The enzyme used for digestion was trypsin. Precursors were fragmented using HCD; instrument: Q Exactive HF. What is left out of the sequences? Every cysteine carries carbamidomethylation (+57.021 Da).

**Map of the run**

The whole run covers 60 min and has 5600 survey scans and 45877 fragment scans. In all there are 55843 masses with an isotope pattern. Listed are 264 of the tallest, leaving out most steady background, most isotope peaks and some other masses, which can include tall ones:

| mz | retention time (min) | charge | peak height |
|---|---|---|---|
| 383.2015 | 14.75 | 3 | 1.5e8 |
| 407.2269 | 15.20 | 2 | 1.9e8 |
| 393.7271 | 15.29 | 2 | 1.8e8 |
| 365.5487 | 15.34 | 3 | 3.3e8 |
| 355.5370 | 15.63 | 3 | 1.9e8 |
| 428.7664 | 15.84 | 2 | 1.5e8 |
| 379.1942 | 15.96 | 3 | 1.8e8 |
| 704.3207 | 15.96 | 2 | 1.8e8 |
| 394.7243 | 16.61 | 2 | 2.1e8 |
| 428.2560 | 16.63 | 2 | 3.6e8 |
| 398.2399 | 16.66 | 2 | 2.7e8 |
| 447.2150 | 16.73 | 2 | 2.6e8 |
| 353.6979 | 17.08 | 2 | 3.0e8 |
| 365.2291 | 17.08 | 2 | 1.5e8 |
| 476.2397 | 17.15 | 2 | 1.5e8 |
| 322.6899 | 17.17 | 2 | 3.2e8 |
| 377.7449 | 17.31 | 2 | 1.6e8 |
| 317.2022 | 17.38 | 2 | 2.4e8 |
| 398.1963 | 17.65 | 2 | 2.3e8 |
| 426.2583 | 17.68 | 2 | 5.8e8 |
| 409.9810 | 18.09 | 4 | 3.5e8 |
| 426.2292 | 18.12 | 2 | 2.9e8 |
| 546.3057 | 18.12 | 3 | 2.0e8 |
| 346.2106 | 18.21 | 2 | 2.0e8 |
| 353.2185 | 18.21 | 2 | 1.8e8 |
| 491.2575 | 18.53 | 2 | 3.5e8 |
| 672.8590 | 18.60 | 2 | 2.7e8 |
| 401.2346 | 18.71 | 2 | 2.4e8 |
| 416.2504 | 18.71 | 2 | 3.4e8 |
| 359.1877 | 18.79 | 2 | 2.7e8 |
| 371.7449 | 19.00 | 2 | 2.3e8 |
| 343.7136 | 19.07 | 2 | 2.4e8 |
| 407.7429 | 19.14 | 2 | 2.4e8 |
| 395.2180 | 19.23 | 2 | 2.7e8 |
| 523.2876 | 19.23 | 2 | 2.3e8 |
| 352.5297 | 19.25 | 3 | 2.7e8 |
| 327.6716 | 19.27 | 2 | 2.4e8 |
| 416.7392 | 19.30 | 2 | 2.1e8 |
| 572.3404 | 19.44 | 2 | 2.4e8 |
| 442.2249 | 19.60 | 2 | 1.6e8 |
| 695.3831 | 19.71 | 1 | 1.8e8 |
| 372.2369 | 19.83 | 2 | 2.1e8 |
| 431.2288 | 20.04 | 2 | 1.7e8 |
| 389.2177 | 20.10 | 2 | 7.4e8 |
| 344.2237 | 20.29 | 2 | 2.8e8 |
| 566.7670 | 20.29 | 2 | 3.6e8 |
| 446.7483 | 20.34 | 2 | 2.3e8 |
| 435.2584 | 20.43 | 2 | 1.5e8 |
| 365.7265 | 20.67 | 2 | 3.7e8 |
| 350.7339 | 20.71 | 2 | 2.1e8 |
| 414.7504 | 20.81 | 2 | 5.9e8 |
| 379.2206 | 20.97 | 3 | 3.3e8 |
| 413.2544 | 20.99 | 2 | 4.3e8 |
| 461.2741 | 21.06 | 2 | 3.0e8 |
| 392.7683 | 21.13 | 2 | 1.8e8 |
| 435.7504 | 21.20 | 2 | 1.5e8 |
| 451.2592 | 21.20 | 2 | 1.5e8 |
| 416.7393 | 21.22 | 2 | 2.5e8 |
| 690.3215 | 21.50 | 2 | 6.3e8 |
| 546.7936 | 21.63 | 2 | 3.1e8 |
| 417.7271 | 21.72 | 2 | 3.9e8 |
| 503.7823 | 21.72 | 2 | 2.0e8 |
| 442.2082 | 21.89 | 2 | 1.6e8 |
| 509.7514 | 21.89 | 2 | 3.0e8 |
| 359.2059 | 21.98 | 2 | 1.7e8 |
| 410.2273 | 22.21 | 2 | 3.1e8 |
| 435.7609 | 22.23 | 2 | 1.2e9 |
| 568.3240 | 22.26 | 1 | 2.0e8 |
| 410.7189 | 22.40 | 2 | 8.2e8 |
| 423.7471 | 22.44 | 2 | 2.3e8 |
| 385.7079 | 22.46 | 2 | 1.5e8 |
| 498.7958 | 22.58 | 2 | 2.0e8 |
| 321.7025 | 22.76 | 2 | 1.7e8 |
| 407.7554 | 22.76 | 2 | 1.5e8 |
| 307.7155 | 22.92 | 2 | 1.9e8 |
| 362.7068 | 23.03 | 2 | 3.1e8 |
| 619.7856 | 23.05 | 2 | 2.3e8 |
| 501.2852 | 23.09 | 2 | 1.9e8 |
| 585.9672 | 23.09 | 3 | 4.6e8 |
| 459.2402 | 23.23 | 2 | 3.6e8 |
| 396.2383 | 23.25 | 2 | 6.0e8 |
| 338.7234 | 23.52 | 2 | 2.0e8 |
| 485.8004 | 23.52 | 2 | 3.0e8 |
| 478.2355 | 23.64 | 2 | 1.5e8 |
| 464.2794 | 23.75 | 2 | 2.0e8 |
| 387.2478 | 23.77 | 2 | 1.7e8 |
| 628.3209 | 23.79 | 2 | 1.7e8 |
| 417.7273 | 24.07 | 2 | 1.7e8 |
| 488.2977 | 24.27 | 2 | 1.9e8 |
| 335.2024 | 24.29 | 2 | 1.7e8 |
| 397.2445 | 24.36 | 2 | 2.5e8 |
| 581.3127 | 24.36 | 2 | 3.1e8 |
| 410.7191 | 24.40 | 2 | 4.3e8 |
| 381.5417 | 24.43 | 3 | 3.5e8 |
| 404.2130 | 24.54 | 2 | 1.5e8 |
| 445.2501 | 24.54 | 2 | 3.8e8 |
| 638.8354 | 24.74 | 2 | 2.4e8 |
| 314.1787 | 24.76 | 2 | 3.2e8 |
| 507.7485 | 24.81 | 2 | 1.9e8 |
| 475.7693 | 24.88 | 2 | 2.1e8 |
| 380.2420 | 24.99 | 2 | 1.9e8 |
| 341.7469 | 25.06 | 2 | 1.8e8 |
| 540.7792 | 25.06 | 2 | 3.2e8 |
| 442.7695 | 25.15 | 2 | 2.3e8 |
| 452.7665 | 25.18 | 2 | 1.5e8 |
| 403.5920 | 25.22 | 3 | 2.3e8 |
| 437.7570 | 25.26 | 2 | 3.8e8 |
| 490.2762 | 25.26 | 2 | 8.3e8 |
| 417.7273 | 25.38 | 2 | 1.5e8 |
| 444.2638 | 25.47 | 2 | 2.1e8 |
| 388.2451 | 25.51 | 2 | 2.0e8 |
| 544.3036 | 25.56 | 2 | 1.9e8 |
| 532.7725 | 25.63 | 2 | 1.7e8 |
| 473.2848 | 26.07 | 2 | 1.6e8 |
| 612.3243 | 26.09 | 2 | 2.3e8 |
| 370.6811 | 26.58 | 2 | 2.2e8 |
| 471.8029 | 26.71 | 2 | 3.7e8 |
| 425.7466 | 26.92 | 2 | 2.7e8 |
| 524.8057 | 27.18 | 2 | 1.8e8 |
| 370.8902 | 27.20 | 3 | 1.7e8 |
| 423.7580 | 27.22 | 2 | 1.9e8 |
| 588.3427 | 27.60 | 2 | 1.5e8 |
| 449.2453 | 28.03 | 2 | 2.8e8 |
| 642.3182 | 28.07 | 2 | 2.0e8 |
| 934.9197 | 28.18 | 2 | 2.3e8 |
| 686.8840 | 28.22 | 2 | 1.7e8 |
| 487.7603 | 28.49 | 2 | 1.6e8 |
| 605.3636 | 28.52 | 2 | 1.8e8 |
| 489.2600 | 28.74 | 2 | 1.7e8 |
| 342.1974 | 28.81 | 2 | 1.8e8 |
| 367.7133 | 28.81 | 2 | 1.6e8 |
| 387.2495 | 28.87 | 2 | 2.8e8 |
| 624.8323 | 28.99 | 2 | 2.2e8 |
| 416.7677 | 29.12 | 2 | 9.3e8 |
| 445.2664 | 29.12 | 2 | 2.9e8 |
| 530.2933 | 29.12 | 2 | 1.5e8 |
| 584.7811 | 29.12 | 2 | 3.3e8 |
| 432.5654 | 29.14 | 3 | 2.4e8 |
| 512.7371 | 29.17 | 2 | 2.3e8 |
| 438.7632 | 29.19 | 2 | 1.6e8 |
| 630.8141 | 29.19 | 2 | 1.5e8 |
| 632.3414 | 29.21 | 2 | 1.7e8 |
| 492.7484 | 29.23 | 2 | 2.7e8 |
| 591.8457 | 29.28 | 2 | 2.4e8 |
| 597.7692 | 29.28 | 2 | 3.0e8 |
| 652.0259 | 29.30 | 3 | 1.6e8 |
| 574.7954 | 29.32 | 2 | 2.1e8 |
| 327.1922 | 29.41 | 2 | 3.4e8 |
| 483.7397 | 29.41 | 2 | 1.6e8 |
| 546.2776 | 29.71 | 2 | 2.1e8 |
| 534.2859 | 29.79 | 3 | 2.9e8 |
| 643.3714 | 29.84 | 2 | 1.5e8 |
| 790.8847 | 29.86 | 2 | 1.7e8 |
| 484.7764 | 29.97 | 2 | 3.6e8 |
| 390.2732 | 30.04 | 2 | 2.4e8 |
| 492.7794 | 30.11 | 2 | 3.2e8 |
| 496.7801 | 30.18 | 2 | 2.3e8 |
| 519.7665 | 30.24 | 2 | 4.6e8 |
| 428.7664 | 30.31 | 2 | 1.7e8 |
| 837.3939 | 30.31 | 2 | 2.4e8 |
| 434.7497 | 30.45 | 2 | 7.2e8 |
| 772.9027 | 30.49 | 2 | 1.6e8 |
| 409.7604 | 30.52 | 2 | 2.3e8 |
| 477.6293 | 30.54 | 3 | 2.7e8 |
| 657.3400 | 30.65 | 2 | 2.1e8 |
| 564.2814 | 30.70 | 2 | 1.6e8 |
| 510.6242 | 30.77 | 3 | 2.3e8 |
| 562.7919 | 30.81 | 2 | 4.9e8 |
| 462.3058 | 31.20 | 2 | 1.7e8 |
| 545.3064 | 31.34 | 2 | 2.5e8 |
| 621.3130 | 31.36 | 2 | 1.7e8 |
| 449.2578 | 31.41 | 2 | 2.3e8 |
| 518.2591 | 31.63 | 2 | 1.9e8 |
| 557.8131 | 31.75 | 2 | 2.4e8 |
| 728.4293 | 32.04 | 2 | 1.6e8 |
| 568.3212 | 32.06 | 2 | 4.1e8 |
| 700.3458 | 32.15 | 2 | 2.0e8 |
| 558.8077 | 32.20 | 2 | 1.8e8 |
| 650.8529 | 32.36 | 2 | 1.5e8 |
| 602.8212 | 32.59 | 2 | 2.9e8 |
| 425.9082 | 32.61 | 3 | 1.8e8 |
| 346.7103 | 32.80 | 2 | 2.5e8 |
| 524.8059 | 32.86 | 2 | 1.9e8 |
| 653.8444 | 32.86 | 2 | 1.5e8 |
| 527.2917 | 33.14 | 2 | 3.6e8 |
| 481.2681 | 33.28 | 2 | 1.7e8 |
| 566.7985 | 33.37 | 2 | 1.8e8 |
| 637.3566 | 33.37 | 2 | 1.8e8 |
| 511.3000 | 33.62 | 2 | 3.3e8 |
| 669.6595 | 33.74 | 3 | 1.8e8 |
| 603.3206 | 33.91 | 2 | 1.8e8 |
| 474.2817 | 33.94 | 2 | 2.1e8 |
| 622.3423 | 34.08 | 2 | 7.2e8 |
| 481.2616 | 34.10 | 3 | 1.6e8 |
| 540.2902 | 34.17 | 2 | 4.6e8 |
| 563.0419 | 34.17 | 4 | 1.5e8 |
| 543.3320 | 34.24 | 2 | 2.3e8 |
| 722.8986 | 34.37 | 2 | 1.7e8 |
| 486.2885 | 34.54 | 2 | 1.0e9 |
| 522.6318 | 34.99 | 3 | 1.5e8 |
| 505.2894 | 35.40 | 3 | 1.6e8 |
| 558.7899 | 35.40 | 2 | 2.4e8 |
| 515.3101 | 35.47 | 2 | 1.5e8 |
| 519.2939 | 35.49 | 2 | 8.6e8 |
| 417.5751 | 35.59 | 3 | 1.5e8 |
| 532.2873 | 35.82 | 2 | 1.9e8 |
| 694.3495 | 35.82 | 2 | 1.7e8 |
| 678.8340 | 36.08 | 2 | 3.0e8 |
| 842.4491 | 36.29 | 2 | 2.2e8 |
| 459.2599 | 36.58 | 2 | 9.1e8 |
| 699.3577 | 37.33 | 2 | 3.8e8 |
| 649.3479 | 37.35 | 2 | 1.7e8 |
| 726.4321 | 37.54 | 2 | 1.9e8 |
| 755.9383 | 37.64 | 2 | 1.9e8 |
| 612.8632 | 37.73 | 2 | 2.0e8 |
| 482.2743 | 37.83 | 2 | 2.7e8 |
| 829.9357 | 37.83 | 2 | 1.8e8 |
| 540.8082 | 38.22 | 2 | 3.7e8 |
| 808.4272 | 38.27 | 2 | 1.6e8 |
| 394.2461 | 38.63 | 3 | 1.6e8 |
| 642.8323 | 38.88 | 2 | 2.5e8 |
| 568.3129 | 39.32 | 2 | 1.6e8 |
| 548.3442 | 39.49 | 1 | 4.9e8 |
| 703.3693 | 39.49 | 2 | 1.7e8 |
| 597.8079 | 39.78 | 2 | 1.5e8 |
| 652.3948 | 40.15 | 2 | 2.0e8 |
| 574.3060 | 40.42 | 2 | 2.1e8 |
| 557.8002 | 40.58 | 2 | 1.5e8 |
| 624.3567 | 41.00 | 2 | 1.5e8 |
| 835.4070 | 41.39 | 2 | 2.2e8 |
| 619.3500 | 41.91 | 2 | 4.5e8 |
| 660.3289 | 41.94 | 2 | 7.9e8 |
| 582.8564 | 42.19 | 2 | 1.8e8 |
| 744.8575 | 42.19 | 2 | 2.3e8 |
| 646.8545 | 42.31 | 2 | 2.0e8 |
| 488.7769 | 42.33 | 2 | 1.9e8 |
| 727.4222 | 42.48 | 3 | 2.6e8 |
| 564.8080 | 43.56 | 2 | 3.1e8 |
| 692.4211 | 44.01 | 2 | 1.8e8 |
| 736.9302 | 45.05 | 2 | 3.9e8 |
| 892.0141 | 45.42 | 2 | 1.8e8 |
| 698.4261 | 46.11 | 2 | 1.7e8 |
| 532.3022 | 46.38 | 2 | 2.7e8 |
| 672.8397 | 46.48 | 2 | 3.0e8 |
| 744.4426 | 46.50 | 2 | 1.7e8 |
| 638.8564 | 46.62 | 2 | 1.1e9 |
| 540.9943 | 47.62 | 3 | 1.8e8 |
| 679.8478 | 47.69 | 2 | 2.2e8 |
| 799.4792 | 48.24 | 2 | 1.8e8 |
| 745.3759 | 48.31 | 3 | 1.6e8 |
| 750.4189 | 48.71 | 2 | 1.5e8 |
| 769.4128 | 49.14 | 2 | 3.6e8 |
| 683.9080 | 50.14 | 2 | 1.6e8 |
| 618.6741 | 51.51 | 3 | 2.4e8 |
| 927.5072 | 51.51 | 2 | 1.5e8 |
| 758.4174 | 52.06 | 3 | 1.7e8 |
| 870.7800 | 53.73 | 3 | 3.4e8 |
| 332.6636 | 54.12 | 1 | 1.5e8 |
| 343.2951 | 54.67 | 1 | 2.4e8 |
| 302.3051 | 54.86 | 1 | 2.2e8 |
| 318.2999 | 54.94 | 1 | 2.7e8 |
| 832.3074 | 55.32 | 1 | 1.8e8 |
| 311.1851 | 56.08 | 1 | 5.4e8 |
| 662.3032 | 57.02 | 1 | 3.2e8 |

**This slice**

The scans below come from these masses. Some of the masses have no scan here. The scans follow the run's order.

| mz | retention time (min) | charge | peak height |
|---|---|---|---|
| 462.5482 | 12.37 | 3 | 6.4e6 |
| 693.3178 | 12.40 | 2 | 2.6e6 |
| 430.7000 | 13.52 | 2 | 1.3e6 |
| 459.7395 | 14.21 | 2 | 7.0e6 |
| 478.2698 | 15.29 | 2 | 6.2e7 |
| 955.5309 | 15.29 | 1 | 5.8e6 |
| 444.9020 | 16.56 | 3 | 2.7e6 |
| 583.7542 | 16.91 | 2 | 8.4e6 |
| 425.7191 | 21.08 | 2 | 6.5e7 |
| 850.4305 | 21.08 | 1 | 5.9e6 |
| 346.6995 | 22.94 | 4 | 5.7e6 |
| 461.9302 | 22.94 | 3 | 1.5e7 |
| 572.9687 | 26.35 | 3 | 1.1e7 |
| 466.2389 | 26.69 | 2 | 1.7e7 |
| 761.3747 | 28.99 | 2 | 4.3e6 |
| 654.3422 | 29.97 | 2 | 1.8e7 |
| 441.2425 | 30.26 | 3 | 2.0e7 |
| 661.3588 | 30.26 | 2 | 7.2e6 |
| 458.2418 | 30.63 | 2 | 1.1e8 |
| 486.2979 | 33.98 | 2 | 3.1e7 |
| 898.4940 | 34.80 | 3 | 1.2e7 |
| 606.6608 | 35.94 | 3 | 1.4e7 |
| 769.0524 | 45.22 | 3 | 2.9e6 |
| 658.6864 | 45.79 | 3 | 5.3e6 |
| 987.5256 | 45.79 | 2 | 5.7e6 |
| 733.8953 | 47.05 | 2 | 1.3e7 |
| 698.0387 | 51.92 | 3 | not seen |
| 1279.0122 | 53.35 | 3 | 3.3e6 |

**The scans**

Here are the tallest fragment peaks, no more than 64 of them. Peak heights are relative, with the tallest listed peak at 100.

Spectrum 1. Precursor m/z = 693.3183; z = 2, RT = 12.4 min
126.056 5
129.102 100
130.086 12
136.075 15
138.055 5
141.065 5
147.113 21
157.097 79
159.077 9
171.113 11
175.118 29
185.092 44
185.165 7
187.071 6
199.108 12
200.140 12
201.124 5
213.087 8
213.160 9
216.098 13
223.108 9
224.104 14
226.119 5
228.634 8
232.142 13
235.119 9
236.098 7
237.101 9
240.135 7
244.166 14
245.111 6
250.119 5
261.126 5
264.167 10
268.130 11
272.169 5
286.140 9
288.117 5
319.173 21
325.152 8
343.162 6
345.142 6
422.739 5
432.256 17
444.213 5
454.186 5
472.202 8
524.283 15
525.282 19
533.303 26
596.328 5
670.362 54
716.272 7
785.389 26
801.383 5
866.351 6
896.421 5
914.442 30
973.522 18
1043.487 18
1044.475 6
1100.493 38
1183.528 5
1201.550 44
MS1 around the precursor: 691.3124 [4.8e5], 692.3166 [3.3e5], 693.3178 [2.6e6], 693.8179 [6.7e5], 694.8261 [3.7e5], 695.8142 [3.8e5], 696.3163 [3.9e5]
Labelled peaks: {"175.118": "y1 +R", "232.142": "y2 +G", "319.173": "y3 +S", "432.256": "y4 +L", "533.303": "y5 +T", "670.362": "y6 +H", "785.389": "y7 +D", "914.442": "y8 +E", "1043.487": "y9 +E", "1100.493": "y10 +G", "1201.550": "y11 +T", "185.092": "b2 +SP", "286.140": "b3 +T", "343.162": "b4 +G", "472.202": "b5 +E", "716.272": "b7 +ED", "896.421": "y8-18", "1183.528": "y11-18", "268.130": "b3-18", "325.152": "b4-18", "454.186": "b5-18", "157.097": "a2", "141.065": "int(TG-18)", "159.077": "int(TG)", "171.113": "int(PT-28)", "187.071": "int(GE)", "199.108": "int(PT)", "201.124": "int(LS)", "288.117": "int(TGE)"}
Assignment: SPTGEEDHTLSGR (99%)

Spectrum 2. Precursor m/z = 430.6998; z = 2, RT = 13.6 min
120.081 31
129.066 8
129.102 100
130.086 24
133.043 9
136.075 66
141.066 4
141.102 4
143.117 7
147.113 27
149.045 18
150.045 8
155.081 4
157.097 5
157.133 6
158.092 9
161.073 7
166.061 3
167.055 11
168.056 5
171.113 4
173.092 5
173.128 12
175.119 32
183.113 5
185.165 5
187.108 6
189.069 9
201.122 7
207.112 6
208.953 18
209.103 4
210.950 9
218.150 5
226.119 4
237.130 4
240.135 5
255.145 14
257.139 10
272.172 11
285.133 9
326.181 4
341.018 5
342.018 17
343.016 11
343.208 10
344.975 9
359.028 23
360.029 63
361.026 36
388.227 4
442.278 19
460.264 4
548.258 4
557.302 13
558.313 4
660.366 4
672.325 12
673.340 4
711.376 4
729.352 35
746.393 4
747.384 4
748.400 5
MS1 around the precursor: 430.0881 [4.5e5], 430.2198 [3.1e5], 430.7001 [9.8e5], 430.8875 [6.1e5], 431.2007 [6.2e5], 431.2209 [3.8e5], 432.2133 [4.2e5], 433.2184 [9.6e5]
Labelled peaks: {"175.119": "y1 +R", "272.172": "y2 +P", "343.208": "y3 +A", "442.278": "y4 +V", "557.302": "y5 +D", "672.325": "y6 +D", "729.352": "y7 +G", "189.069": "b2 +MG", "158.092": "y1-17", "255.145": "y2-17", "326.181": "y3-17", "161.073": "a2"}
Assignment: MGDDVAPR (99%)

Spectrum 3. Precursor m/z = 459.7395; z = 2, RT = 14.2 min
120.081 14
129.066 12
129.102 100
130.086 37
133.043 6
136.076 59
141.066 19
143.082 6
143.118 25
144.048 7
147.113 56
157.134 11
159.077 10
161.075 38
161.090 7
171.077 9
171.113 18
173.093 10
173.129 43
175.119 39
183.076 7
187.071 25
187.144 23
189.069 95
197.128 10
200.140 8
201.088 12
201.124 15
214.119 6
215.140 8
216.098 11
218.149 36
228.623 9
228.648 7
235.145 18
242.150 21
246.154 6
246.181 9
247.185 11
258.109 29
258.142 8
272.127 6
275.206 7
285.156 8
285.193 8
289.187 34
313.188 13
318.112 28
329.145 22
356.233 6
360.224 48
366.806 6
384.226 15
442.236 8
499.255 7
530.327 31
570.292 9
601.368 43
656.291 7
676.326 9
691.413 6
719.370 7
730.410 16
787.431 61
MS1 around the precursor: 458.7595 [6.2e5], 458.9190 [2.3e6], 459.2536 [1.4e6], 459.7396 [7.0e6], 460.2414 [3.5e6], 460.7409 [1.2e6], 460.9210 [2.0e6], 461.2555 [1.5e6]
Labelled peaks: {"147.113": "y1 +K", "218.149": "y2 +A", "289.187": "y3 +A", "360.224": "y4 +A", "530.327": "y6 +AV", "601.368": "y7 +A", "730.410": "y8 +E", "787.431": "y9 +G", "189.069": "b2 +MG", "318.112": "b3 +E", "129.102": "y1-18", "130.086": "y1-17", "200.140": "y2-18", "201.124": "y2-17", "161.075": "a2", "143.082": "int(AA)", "143.118": "int(AV-28)", "159.077": "int(GE-28)", "171.113": "int(AV)", "173.093": "int(EA-28)", "183.076": "int(EA-18)", "187.071": "int(GE)", "201.088": "int(EA)", "214.119": "int(AAA)", "242.150": "int(AAV)", "258.109": "int(GEA)", "313.188": "int(AAVA)", "329.145": "int(GEAA)"}
Assignment: MGEAAVAAAK (99%)

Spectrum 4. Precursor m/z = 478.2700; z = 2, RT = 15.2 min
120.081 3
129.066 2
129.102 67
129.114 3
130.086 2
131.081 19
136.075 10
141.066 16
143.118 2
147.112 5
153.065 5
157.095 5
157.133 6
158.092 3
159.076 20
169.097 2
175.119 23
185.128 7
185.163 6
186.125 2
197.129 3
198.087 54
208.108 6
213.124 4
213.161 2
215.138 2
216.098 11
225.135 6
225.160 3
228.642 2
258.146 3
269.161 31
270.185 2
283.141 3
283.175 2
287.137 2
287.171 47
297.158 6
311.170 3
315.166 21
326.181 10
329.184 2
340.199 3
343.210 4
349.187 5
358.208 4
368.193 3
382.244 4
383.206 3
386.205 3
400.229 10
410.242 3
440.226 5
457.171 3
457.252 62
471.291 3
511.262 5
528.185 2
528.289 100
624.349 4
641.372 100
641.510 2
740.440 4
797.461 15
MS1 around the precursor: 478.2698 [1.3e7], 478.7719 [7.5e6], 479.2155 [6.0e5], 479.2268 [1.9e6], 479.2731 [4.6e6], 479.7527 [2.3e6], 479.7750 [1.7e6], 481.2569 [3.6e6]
Labelled peaks: {"175.119": "y1 +R", "343.210": "y3 +PA", "400.229": "y4 +G", "457.252": "y5 +G", "528.289": "y6 +A", "641.372": "y7 +I", "740.440": "y8 +V", "797.461": "y9 +G", "159.076": "b2 +GT", "216.098": "b3 +G", "315.166": "b4 +V", "158.092": "y1-17", "326.181": "y3-17", "383.206": "y4-17", "440.226": "y5-17", "511.262": "y6-17", "624.349": "y7-17", "141.066": "b2-18", "198.087": "b3-18", "297.158": "b4-18", "410.242": "b5-18", "131.081": "a2", "287.171": "a4", "129.066": "int(AG)", "157.133": "int(IA-28)", "169.097": "int(PA)", "185.128": "int(IA)", "185.163": "int(VI-28)", "213.161": "int(VI)", "258.146": "int(TGV)", "283.141": "int(AGGP)", "129.114": "immonium R"}
Assignment: GTGVIAGGPAR (99%)

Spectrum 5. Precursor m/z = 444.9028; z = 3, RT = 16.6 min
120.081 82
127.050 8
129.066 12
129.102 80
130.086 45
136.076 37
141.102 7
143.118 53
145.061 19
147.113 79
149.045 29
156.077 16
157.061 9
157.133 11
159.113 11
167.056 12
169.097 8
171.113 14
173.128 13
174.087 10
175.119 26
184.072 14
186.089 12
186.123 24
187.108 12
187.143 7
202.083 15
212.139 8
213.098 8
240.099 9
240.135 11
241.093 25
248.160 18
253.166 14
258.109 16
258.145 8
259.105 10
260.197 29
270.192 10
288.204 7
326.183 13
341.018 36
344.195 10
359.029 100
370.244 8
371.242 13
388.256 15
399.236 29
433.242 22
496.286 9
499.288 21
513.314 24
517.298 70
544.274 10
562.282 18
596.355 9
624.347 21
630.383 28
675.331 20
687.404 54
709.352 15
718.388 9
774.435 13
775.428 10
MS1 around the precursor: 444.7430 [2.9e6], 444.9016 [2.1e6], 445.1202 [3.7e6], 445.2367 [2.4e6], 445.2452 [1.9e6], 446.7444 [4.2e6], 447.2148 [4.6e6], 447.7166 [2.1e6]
Labelled peaks: {"147.113": "y1 +K", "248.160": "y2 +T", "433.242": "y4 +GQ", "562.282": "y5 +E", "709.352": "y6 +F", "270.192": "b2 +LR", "399.236": "b3 +E", "496.286": "b4 +P", "624.347": "b5 +Q", "129.102": "y1-18", "130.086": "y1-17", "544.274": "y5-18", "253.166": "b2-17", "240.135": "b4-17^2", "371.242": "a3", "596.355": "a5", "120.081": "immonium F"}
Assignment: LREPQFEGQTK (98%)

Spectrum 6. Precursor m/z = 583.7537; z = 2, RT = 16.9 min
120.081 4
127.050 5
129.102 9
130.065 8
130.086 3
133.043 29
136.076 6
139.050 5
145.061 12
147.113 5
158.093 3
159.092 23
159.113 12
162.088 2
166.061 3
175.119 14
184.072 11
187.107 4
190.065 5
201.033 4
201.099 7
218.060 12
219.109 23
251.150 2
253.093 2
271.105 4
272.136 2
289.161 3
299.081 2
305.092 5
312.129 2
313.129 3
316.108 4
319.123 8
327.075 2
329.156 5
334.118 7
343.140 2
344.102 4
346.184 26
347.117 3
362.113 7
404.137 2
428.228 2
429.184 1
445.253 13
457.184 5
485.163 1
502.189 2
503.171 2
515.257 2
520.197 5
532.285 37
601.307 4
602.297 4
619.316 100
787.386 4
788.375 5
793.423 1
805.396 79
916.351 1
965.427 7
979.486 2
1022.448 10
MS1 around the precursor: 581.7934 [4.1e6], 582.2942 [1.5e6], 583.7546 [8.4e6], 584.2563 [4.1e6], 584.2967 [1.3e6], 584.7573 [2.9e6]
Labelled peaks: {"175.119": "y1 +R", "289.161": "y2 +N", "346.184": "y3 +G", "445.253": "y4 +V", "532.285": "y5 +S", "619.316": "y6 +S", "805.396": "y7 +W", "965.427": "y8 +C", "1022.448": "y9 +G", "145.061": "b2 +GS", "362.113": "b4 +GC", "158.093": "y1-17", "272.136": "y2-17", "329.156": "y3-17", "428.228": "y4-17", "515.257": "y5-17", "601.307": "y6-18", "787.386": "y7-18", "788.375": "y7-17", "127.050": "b2-18", "184.072": "b3-18", "344.102": "b4-18", "334.118": "a4", "159.113": "int(SV-28)", "187.107": "int(SV)", "190.065": "int(GC-28)", "218.060": "int(GC)", "305.092": "int(SGC)", "319.123": "int(CW-28)", "347.117": "int(CW)", "404.137": "int(GCW)", "133.043": "immonium C(cam)", "159.092": "immonium W"}
Assignment: GSGCWSSVGNR (99%)

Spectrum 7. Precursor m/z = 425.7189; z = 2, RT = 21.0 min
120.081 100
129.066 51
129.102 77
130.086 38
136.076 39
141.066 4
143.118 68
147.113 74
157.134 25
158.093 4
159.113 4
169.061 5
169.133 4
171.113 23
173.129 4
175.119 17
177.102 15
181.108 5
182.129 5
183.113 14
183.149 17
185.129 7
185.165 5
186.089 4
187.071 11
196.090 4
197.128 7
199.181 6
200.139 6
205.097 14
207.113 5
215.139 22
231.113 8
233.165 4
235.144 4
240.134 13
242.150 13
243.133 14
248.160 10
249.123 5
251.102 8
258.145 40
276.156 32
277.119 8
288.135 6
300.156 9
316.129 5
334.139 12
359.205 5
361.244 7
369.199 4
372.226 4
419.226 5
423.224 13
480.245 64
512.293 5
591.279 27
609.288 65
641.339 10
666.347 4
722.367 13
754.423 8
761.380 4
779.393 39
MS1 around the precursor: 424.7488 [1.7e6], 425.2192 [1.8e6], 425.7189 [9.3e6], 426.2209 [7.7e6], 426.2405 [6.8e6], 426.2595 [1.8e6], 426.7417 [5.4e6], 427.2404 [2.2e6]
Labelled peaks: {"147.113": "y1 +K", "276.156": "y2 +E", "423.224": "y3 +F", "480.245": "y4 +G", "609.288": "y5 +E", "722.367": "y6 +L", "779.393": "y7 +G", "129.066": "b2 +AG", "242.150": "b3 +L", "129.102": "y1-18", "130.086": "y1-17", "258.145": "y2-18", "591.279": "y5-18", "761.380": "y7-18", "143.118": "int(GL-28)", "169.061": "int(EG-18)", "171.113": "int(GL)", "177.102": "int(GF-28)", "187.071": "int(EG)", "205.097": "int(GF)", "215.139": "int(LE-28)", "243.133": "int(LE)", "249.123": "int(FE-28)", "277.119": "int(FE)", "300.156": "int(GLE)", "316.129": "int(EGF-18)", "334.139": "int(EGF)", "120.081": "immonium F"}
Assignment: AGLEGFEK (99%)

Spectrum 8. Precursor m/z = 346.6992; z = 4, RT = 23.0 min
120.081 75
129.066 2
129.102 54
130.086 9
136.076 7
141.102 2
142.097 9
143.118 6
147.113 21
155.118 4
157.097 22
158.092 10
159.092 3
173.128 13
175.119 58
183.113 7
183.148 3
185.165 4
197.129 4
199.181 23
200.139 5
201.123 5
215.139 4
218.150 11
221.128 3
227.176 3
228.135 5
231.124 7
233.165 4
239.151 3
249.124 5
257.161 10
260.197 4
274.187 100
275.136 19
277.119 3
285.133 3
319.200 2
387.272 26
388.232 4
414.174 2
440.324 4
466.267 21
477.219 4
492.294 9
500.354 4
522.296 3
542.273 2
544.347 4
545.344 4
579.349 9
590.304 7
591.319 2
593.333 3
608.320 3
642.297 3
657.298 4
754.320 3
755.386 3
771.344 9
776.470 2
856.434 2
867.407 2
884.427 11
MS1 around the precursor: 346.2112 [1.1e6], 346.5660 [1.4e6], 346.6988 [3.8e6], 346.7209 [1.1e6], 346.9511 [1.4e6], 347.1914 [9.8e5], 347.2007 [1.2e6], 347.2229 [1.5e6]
Labelled peaks: {"175.119": "y1 +R", "274.187": "y2 +V", "387.272": "y3 +I", "500.354": "y4 +I", "776.470": "y6 +FE", "228.135": "b2 +IN", "608.320": "b5 +DKH", "755.386": "b6 +F", "884.427": "b7 +E", "158.092": "y1-17", "257.161": "y2-17", "590.304": "b5-18", "867.407": "b7-17", "200.139": "a2", "856.434": "a7", "199.181": "int(II-28)", "227.176": "int(II)", "249.124": "int(FE-28)", "277.119": "int(FE)", "285.133": "int(HF)", "414.174": "int(HFE)", "542.273": "int(KHFE)", "120.081": "immonium F"}
Assignment: INDKHFEIIVR (99%)

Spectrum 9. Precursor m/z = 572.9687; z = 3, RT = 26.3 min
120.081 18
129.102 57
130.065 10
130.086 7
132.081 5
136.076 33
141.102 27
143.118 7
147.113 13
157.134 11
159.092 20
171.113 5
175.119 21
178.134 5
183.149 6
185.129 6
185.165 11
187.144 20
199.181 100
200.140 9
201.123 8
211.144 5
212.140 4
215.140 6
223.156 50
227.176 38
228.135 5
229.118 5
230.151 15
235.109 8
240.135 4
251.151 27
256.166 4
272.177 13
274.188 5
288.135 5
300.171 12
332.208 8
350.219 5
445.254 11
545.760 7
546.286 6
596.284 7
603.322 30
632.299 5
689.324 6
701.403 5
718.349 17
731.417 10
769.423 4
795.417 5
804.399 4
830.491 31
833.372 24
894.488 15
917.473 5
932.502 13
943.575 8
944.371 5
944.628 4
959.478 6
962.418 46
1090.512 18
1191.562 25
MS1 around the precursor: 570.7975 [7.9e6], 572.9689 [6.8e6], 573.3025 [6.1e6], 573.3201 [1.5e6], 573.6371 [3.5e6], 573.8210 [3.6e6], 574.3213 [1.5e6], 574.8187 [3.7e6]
Labelled peaks: {"175.119": "y1 +R", "274.188": "y2 +V", "445.254": "y4 +GN", "603.322": "y6 +GT", "718.349": "y7 +D", "833.372": "y8 +D", "962.418": "y9 +E", "1090.512": "y10 +K", "545.760": "y10^2", "1191.562": "y11 +T", "596.284": "y11^2", "689.324": "y12^2 +W", "227.176": "b2 +LI", "199.181": "a2", "212.140": "int(TK-18)", "230.151": "int(TK)", "272.177": "int(IW-28)", "288.135": "int(WT)", "300.171": "int(IW)", "159.092": "immonium W"}
Assignment: LIIWTKEDDGTGNVR (99%)

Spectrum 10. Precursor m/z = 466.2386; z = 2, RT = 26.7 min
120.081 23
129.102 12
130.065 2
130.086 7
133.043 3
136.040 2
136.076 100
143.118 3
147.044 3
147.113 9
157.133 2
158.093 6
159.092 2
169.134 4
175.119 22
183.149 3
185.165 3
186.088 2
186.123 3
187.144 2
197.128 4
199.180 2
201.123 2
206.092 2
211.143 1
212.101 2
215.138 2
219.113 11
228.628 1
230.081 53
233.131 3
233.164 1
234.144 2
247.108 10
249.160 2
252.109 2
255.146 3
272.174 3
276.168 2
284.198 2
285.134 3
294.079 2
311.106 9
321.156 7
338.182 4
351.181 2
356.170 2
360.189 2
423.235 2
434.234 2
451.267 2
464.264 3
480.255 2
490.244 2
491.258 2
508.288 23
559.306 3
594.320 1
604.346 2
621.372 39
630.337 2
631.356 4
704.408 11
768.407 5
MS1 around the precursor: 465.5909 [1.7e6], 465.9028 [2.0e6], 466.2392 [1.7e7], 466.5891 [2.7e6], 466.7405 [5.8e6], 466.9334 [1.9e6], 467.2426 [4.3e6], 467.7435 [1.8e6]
Labelled peaks: {"175.119": "y1 +R", "338.182": "y2 +Y", "451.267": "y3 +L", "508.288": "y4 +G", "621.372": "y5 +L", "768.407": "y6 +M[Oxidation]", "311.106": "b2 +YM[Oxidation]", "158.093": "y1-17", "321.156": "y2-17", "491.258": "y4-17", "604.346": "y5-17", "704.408": "y6-64", "247.108": "b2-64", "360.189": "b3-64", "284.198": "int(LGL)", "136.076": "immonium Y"}
Assignment: YM[Oxidation]LGLYR (99%)

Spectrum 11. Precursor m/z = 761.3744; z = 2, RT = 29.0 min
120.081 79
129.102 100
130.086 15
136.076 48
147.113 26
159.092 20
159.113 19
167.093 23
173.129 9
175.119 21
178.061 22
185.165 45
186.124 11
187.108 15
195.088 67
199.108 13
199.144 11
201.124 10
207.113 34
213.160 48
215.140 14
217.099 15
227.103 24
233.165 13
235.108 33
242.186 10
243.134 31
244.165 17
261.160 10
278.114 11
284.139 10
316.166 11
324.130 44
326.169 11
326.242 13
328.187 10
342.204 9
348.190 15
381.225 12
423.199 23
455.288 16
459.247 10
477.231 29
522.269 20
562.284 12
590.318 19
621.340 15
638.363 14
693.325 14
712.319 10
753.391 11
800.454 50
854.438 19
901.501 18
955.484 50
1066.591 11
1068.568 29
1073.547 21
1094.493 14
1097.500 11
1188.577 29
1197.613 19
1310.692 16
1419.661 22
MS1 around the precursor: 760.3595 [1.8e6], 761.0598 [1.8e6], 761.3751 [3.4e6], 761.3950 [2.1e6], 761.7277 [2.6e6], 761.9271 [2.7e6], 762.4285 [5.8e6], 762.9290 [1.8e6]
Labelled peaks: {"147.113": "y1 +K", "348.190": "y3 +NS", "477.231": "y4 +E", "590.318": "y5 +I", "800.454": "y7 +PL", "901.501": "y8 +T", "1073.547": "y10 +GD", "1188.577": "y11 +D", "235.108": "b2 +FS", "129.102": "y1-18", "130.086": "y1-17", "217.099": "b2-18", "316.166": "b3-18", "207.113": "a2", "120.081": "immonium F"}
Assignment: FSVDGDTPLIENSK (99%)

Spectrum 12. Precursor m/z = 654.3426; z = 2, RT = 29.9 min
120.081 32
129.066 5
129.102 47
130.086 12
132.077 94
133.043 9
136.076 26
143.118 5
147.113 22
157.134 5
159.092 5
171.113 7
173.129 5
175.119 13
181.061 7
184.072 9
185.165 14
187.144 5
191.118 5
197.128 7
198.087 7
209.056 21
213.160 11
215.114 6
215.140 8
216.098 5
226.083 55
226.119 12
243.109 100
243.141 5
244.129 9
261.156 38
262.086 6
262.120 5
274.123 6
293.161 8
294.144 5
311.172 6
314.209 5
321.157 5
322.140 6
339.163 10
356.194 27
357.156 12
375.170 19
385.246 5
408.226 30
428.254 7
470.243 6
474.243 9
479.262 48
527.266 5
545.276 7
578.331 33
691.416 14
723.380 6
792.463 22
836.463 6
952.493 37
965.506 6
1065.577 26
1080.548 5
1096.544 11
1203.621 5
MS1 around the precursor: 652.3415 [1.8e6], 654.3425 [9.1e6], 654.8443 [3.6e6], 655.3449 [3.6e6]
Labelled peaks: {"147.113": "y1 +K", "261.156": "y2 +N", "408.226": "y3 +F", "479.262": "y4 +A", "578.331": "y5 +V", "691.416": "y6 +I", "792.463": "y7 +T", "952.493": "y8 +C", "1065.577": "y9 +L", "243.109": "b2 +NQ", "356.194": "b3 +L", "129.102": "y1-18", "130.086": "y1-17", "244.129": "y2-17", "226.083": "b2-17", "339.163": "b3-17", "215.114": "a2", "143.118": "int(VA-28)", "171.113": "int(VA)", "185.165": "int(IV-28)", "187.144": "int(TI-28)", "197.128": "int(TI-18)", "213.160": "int(IV)", "215.140": "int(TI)", "262.086": "int(CT)", "262.120": "int(FN)", "274.123": "int(LC)", "314.209": "int(TIV)", "375.170": "int(LCT)", "385.246": "int(TIVA)", "120.081": "immonium F", "133.043": "immonium C(cam)"}
Assignment: NQLCTIVAFNK (99%)

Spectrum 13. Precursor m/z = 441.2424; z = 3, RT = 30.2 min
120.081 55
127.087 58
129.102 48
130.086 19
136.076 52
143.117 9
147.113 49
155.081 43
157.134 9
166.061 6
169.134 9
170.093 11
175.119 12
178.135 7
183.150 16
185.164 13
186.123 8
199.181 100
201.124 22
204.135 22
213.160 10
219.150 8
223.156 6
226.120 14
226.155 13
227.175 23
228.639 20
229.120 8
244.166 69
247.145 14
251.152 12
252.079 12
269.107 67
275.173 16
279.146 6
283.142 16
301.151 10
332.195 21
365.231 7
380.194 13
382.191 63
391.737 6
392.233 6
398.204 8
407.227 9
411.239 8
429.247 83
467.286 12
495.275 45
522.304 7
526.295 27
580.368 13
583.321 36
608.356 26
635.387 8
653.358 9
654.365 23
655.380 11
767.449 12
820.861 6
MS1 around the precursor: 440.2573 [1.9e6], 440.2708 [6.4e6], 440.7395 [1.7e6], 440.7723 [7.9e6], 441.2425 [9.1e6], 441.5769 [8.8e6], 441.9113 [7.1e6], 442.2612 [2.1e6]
Labelled peaks: {"147.113": "y1 +K", "204.135": "y2 +G", "275.173": "y3 +A", "332.195": "y4 +G", "429.247": "y5 +P", "526.295": "y6 +P", "583.321": "y7 +G", "269.107": "b2 +MH", "382.191": "b3 +I", "495.275": "b4 +L", "608.356": "b5 +L", "129.102": "y1-18", "130.086": "y1-17", "186.123": "y2-18", "580.368": "a5", "226.120": "int(PGA)", "283.142": "int(PGAG)", "380.194": "int(PPGAG)"}
Assignment: MHILLMGPPGAGK (99%)

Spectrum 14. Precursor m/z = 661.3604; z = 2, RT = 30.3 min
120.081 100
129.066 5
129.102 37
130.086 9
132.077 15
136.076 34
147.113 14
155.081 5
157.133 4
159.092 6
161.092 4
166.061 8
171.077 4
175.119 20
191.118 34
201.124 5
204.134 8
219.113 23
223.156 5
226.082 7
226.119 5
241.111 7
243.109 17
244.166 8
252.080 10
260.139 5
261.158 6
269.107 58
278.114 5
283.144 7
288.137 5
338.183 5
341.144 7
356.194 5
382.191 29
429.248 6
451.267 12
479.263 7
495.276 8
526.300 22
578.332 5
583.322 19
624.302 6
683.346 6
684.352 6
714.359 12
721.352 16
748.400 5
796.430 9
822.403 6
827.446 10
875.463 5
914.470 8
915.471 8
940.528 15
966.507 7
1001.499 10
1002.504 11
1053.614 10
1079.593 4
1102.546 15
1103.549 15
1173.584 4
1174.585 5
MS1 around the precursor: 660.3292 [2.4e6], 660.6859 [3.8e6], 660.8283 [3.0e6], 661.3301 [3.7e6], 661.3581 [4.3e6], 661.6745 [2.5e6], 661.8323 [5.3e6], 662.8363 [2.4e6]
Same neutral mass as scan 13, at another charge and at about the same time. The peaks in common include that scan's b2, b3, b4, y1, y2, y5, y6 and y7.
Labelled peaks: {"147.113": "y1 +K", "204.134": "y2 +G", "429.248": "y5 +PGA", "526.300": "y6 +P", "583.322": "y7 +G", "714.359": "y8 +M", "827.446": "y9 +L", "940.528": "y10 +L", "1053.614": "y11 +I", "269.107": "b2 +MH", "382.191": "b3 +I", "495.276": "b4 +L", "796.430": "b7 +LMG", "129.102": "y1-18", "130.086": "y1-17", "875.463": "b8-18", "241.111": "a2", "226.119": "int(PGA)"}
Assignment: MHILLMGPPGAGK (99%)

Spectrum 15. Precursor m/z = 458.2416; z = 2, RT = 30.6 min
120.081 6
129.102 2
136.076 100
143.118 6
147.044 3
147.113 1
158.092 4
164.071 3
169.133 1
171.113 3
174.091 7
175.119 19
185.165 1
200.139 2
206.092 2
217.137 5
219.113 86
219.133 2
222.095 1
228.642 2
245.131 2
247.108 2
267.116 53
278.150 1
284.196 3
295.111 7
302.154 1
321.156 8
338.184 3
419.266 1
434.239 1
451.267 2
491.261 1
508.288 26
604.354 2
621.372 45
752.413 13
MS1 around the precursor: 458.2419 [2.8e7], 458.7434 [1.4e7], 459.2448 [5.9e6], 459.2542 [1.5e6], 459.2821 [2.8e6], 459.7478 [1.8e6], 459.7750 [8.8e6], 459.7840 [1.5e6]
Relative to scan 10, the neutral mass is about 15.99 Da lighter. Recurring here: scan 10's y1, y2, y3, y4 and y5. Shifted by that mass: that scan's b2 to 295.111, y6 to 752.413.
Labelled peaks: {"175.119": "y1 +R", "338.184": "y2 +Y", "451.267": "y3 +L", "508.288": "y4 +G", "621.372": "y5 +L", "752.413": "y6 +M", "295.111": "b2 +YM", "158.092": "y1-17", "321.156": "y2-17", "434.239": "y3-17", "491.261": "y4-17", "267.116": "a2", "143.118": "int(LG-28)", "171.113": "int(LG)", "217.137": "int(ML-28)", "245.131": "int(ML)", "284.196": "int(LGL)", "302.154": "int(MLG)", "136.076": "immonium Y"}
Assignment: YMLGLYR (99%)

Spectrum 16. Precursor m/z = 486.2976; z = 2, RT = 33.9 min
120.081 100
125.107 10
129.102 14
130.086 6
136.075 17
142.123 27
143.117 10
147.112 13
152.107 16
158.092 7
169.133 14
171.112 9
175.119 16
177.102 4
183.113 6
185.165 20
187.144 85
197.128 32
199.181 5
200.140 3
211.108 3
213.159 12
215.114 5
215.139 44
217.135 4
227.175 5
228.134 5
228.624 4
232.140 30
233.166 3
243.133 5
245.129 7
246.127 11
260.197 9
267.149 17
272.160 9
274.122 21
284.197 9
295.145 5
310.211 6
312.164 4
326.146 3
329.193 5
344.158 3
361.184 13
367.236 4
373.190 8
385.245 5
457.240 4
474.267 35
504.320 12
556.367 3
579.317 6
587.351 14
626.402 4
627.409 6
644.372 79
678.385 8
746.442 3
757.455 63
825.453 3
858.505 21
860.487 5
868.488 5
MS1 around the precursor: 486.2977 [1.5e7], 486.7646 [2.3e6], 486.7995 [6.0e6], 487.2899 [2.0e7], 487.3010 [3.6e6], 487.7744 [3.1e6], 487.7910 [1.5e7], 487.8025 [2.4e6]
Labelled peaks: {"175.119": "y1 +R", "232.140": "y2 +G", "361.184": "y3 +E", "474.267": "y4 +L", "587.351": "y5 +I", "644.372": "y6 +G", "757.455": "y7 +L", "858.505": "y8 +T", "215.139": "b2 +LT", "385.245": "b4 +LG", "158.092": "y1-17", "215.114": "y2-17", "344.158": "y3-17", "457.240": "y4-17", "197.128": "b2-18", "310.211": "b3-18", "367.236": "b4-18", "187.144": "a2", "143.117": "int(LG-28)", "171.112": "int(LG)", "199.181": "int(IL-28)", "227.175": "int(IL)", "243.133": "int(LE)", "272.160": "int(TLG)", "284.197": "int(LGI)"}
Assignment: LTLGILEGR (99%)

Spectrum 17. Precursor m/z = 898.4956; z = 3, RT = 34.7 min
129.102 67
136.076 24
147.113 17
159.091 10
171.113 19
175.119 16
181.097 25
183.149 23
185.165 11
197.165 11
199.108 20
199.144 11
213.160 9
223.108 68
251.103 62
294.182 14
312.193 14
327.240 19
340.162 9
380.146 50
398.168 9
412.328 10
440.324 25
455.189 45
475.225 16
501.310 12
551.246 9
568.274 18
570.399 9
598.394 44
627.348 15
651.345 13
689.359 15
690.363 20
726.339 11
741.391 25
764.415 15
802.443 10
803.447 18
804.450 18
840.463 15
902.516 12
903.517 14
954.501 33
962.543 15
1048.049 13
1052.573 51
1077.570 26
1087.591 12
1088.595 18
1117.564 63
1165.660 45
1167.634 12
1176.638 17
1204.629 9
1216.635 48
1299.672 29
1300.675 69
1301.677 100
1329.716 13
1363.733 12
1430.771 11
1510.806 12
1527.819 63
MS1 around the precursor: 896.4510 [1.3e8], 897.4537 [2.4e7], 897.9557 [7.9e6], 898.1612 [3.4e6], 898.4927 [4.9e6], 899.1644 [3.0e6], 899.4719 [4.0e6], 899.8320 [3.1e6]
Labelled peaks: none made
Assignment: no confident match

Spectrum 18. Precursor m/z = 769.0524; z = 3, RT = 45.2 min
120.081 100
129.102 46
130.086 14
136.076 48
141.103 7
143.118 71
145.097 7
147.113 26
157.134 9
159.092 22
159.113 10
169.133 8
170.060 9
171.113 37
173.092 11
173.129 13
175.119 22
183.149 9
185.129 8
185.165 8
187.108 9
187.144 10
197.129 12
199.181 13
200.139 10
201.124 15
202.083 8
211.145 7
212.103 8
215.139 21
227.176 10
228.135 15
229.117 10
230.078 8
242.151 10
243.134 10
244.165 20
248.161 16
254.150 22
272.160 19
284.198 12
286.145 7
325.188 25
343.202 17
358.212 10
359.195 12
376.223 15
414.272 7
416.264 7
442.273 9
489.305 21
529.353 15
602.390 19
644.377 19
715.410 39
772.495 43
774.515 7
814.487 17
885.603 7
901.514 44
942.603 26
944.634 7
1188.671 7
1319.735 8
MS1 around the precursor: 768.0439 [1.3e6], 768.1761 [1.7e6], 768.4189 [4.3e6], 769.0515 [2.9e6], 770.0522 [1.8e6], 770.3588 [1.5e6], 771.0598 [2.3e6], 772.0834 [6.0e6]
Labelled peaks: {"175.119": "y1 +R", "416.264": "y3 +IQ", "529.353": "y4 +I", "644.377": "y5 +D", "715.410": "y6 +A", "358.212": "y6^2", "814.487": "y7 +V", "901.514": "y8 +S", "1188.671": "y11 +SSI", "171.113": "b2 +GL", "286.145": "y2-17", "143.118": "a2"}
Assignment: GLVDDNMEELSSISVADIIQR at M+1 (90%)

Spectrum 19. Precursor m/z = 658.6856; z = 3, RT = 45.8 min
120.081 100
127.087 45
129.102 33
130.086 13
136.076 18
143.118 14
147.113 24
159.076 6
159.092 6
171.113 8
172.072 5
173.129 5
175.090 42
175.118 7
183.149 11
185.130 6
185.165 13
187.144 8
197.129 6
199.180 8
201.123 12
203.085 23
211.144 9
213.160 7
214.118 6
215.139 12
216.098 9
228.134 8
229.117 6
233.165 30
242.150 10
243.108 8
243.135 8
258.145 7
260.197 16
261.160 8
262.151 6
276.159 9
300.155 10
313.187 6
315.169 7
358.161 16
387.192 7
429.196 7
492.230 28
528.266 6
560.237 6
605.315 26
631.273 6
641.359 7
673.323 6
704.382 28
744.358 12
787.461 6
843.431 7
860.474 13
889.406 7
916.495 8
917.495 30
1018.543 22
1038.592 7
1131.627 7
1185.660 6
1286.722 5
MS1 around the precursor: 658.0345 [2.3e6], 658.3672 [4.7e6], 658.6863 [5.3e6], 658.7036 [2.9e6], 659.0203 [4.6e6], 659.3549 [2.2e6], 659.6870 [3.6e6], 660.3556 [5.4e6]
Labelled peaks: {"147.113": "y1 +K", "276.159": "y2 +E", "492.230": "y4 +SE", "605.315": "y5 +I", "704.382": "y6 +V", "860.474": "y8 +GV", "917.495": "y9 +G", "1018.543": "y10 +T", "1131.627": "y11 +L", "203.085": "b2 +AM", "560.237": "b5 +LED", "673.323": "b6 +I", "744.358": "b7 +A", "843.431": "b8 +V", "129.102": "y1-18", "130.086": "y1-17", "258.145": "y2-18", "387.192": "y3-18", "175.090": "a2", "214.118": "int(GGV)", "216.098": "int(TGG)", "300.155": "int(DIA)", "313.187": "int(GGVV)", "315.169": "int(TGGV)", "358.161": "int(LED)", "429.196": "int(EDIA)"}
Assignment: AMLEDIAVLTGGVVISEEK (99%)

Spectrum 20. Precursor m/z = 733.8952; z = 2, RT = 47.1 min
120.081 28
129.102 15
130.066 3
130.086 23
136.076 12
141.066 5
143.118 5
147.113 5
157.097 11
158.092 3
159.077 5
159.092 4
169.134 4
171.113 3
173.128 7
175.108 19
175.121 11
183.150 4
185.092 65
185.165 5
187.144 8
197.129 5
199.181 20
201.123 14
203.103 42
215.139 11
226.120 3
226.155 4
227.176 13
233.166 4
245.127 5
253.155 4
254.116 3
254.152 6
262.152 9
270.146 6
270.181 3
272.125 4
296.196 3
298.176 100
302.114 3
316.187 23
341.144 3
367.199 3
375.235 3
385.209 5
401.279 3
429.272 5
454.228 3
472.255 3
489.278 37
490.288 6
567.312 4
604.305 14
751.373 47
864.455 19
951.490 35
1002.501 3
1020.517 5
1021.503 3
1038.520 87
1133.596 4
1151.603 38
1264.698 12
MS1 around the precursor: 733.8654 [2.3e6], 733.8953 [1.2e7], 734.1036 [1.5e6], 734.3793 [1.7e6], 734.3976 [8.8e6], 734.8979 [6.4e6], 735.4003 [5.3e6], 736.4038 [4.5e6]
Labelled peaks: {"175.121": "y1 +R", "262.152": "y2 +S", "375.235": "y3 +L", "489.278": "y4 +N", "604.305": "y5 +D", "751.373": "y6 +F", "864.455": "y7 +I", "951.490": "y8 +S", "1038.520": "y9 +S", "1151.603": "y10 +L", "1264.698": "y11 +L", "203.103": "b2 +TT", "316.187": "b3 +L", "429.272": "b4 +L", "158.092": "y1-17", "245.127": "y2-17", "472.255": "y4-17", "1020.517": "y9-18", "1021.503": "y9-17", "1133.596": "y10-18", "185.092": "b2-18", "298.176": "b3-18", "175.108": "a2", "401.279": "a4", "173.128": "int(LS-28)", "187.144": "int(TL-28)", "197.129": "int(TL-18)", "199.181": "int(LL-28)", "201.123": "int(LS)", "215.139": "int(TL)", "227.176": "int(LL)", "120.081": "immonium F"}
Assignment: TTLLSSIFDNLSR (99%)

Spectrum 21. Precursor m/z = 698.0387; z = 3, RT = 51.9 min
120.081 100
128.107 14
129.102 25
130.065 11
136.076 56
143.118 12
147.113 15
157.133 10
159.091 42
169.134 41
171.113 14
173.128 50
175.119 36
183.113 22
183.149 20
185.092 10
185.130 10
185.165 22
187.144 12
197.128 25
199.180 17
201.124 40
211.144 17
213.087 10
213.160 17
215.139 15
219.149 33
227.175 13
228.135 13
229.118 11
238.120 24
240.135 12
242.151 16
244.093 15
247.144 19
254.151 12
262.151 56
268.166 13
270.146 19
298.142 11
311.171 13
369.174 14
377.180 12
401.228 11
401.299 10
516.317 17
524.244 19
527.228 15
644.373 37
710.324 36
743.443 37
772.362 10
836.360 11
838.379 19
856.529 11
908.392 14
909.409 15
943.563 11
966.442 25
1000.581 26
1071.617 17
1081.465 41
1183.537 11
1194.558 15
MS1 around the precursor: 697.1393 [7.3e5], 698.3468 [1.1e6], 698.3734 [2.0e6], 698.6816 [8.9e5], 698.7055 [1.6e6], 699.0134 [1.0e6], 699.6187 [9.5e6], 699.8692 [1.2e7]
Labelled peaks: {"175.119": "y1 +R", "516.317": "y4 +DLI", "644.373": "y5 +Q", "743.443": "y6 +V", "856.529": "y7 +L", "943.563": "y8 +S", "1000.581": "y9 +G", "1071.617": "y10 +A", "247.144": "b2 +FV", "908.392": "b8", "219.149": "a2", "242.151": "int(LAG)", "120.081": "immonium F"}
Assignment: FVMGPFNDLAGSLVQDLIR (90%)

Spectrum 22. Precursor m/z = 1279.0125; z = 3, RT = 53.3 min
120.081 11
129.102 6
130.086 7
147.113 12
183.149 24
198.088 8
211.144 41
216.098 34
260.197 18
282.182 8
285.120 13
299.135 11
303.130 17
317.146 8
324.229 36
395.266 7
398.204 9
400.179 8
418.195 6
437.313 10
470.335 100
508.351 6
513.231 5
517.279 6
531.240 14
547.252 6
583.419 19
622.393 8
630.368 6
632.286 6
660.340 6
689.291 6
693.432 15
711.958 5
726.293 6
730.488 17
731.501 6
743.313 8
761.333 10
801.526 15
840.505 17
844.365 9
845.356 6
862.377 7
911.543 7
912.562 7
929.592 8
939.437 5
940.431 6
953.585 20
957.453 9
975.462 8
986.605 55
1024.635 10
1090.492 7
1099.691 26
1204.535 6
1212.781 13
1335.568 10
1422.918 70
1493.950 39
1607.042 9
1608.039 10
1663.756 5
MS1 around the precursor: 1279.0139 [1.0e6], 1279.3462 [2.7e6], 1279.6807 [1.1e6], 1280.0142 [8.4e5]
Labelled peaks: {"147.113": "y1 +K", "260.197": "y2 +L", "470.335": "y4 +PL", "583.419": "y5 +L", "730.488": "y6 +F", "801.526": "y7 +A", "929.592": "y8 +Q", "986.605": "y9 +G", "1099.691": "y10 +L", "1212.781": "y11 +L", "1422.918": "y13 +PL", "711.958": "y13^2", "1493.950": "y14 +A", "1607.042": "y15 +I", "216.098": "b2 +TN", "303.130": "b3 +S", "531.240": "b5 +LD", "632.286": "b6 +T", "761.333": "b7 +E", "862.377": "b8 +T", "975.462": "b9 +L", "1090.492": "b10 +D", "1204.535": "b11 +N", "1335.568": "b12 +M", "1663.756": "b15 +SQL", "129.102": "y1-18", "130.086": "y1-17", "912.562": "y8-17", "953.585": "y18-17^2", "198.088": "b2-18", "285.120": "b3-18", "398.204": "b4-18", "513.231": "b5-18", "844.365": "b8-18", "845.356": "b8-17", "957.453": "b9-18", "183.149": "int(PL-28)", "211.144": "int(PL)", "282.182": "int(IAP)", "299.135": "int(TTN-18)", "317.146": "int(TTN)", "324.229": "int(PLL)", "395.266": "int(IAPL)", "418.195": "int(TTNT)", "437.313": "int(PLLL)", "622.393": "int(PLLLGQ)", "120.081": "immonium F", "1608.039": "y15+i"}
Assignment: TNSLDTETLDNMSQLFTTNTIAPLLLGQAFLPLLK at M+1 (95%)

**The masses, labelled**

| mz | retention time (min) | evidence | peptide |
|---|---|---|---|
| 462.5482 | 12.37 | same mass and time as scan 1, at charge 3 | SPTGEEDHTLSGR |
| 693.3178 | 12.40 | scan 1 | SPTGEEDHTLSGR |
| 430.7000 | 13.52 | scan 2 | MGDDVAPR |
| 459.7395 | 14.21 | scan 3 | MGEAAVAAAK |
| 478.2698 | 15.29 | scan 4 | GTGVIAGGPAR |
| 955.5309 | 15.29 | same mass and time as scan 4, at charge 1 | GTGVIAGGPAR |
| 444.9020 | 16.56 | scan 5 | LREPQFEGQTK |
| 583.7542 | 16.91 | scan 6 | GSGCWSSVGNR |
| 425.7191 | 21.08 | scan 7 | AGLEGFEK |
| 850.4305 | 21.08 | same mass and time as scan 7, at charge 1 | AGLEGFEK |
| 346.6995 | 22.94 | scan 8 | INDKHFEIIVR |
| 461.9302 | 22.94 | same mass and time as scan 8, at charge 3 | INDKHFEIIVR |
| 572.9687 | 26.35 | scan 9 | LIIWTKEDDGTGNVR |
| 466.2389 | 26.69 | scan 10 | YM[Oxidation]LGLYR |
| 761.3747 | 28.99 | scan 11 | FSVDGDTPLIENSK |
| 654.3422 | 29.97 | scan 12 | NQLCTIVAFNK |
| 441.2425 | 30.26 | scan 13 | MHILLMGPPGAGK |
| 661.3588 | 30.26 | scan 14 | MHILLMGPPGAGK |
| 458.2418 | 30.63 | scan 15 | YMLGLYR |
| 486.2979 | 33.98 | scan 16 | LTLGILEGR |
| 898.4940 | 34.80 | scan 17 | unassigned |
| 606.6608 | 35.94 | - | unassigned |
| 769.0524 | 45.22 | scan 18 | GLVDDNMEELSSISVADIIQR at M+1 |
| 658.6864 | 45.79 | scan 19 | AMLEDIAVLTGGVVISEEK |
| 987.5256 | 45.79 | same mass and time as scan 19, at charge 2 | AMLEDIAVLTGGVVISEEK |
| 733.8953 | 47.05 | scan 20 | TTLLSSIFDNLSR |
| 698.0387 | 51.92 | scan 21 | FVMGPFNDLAGSLVQDLIR |
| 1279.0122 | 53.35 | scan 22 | TNSLDTETLDNMSQLFTTNTIAPLLLGQAFLPLLK at M+1 |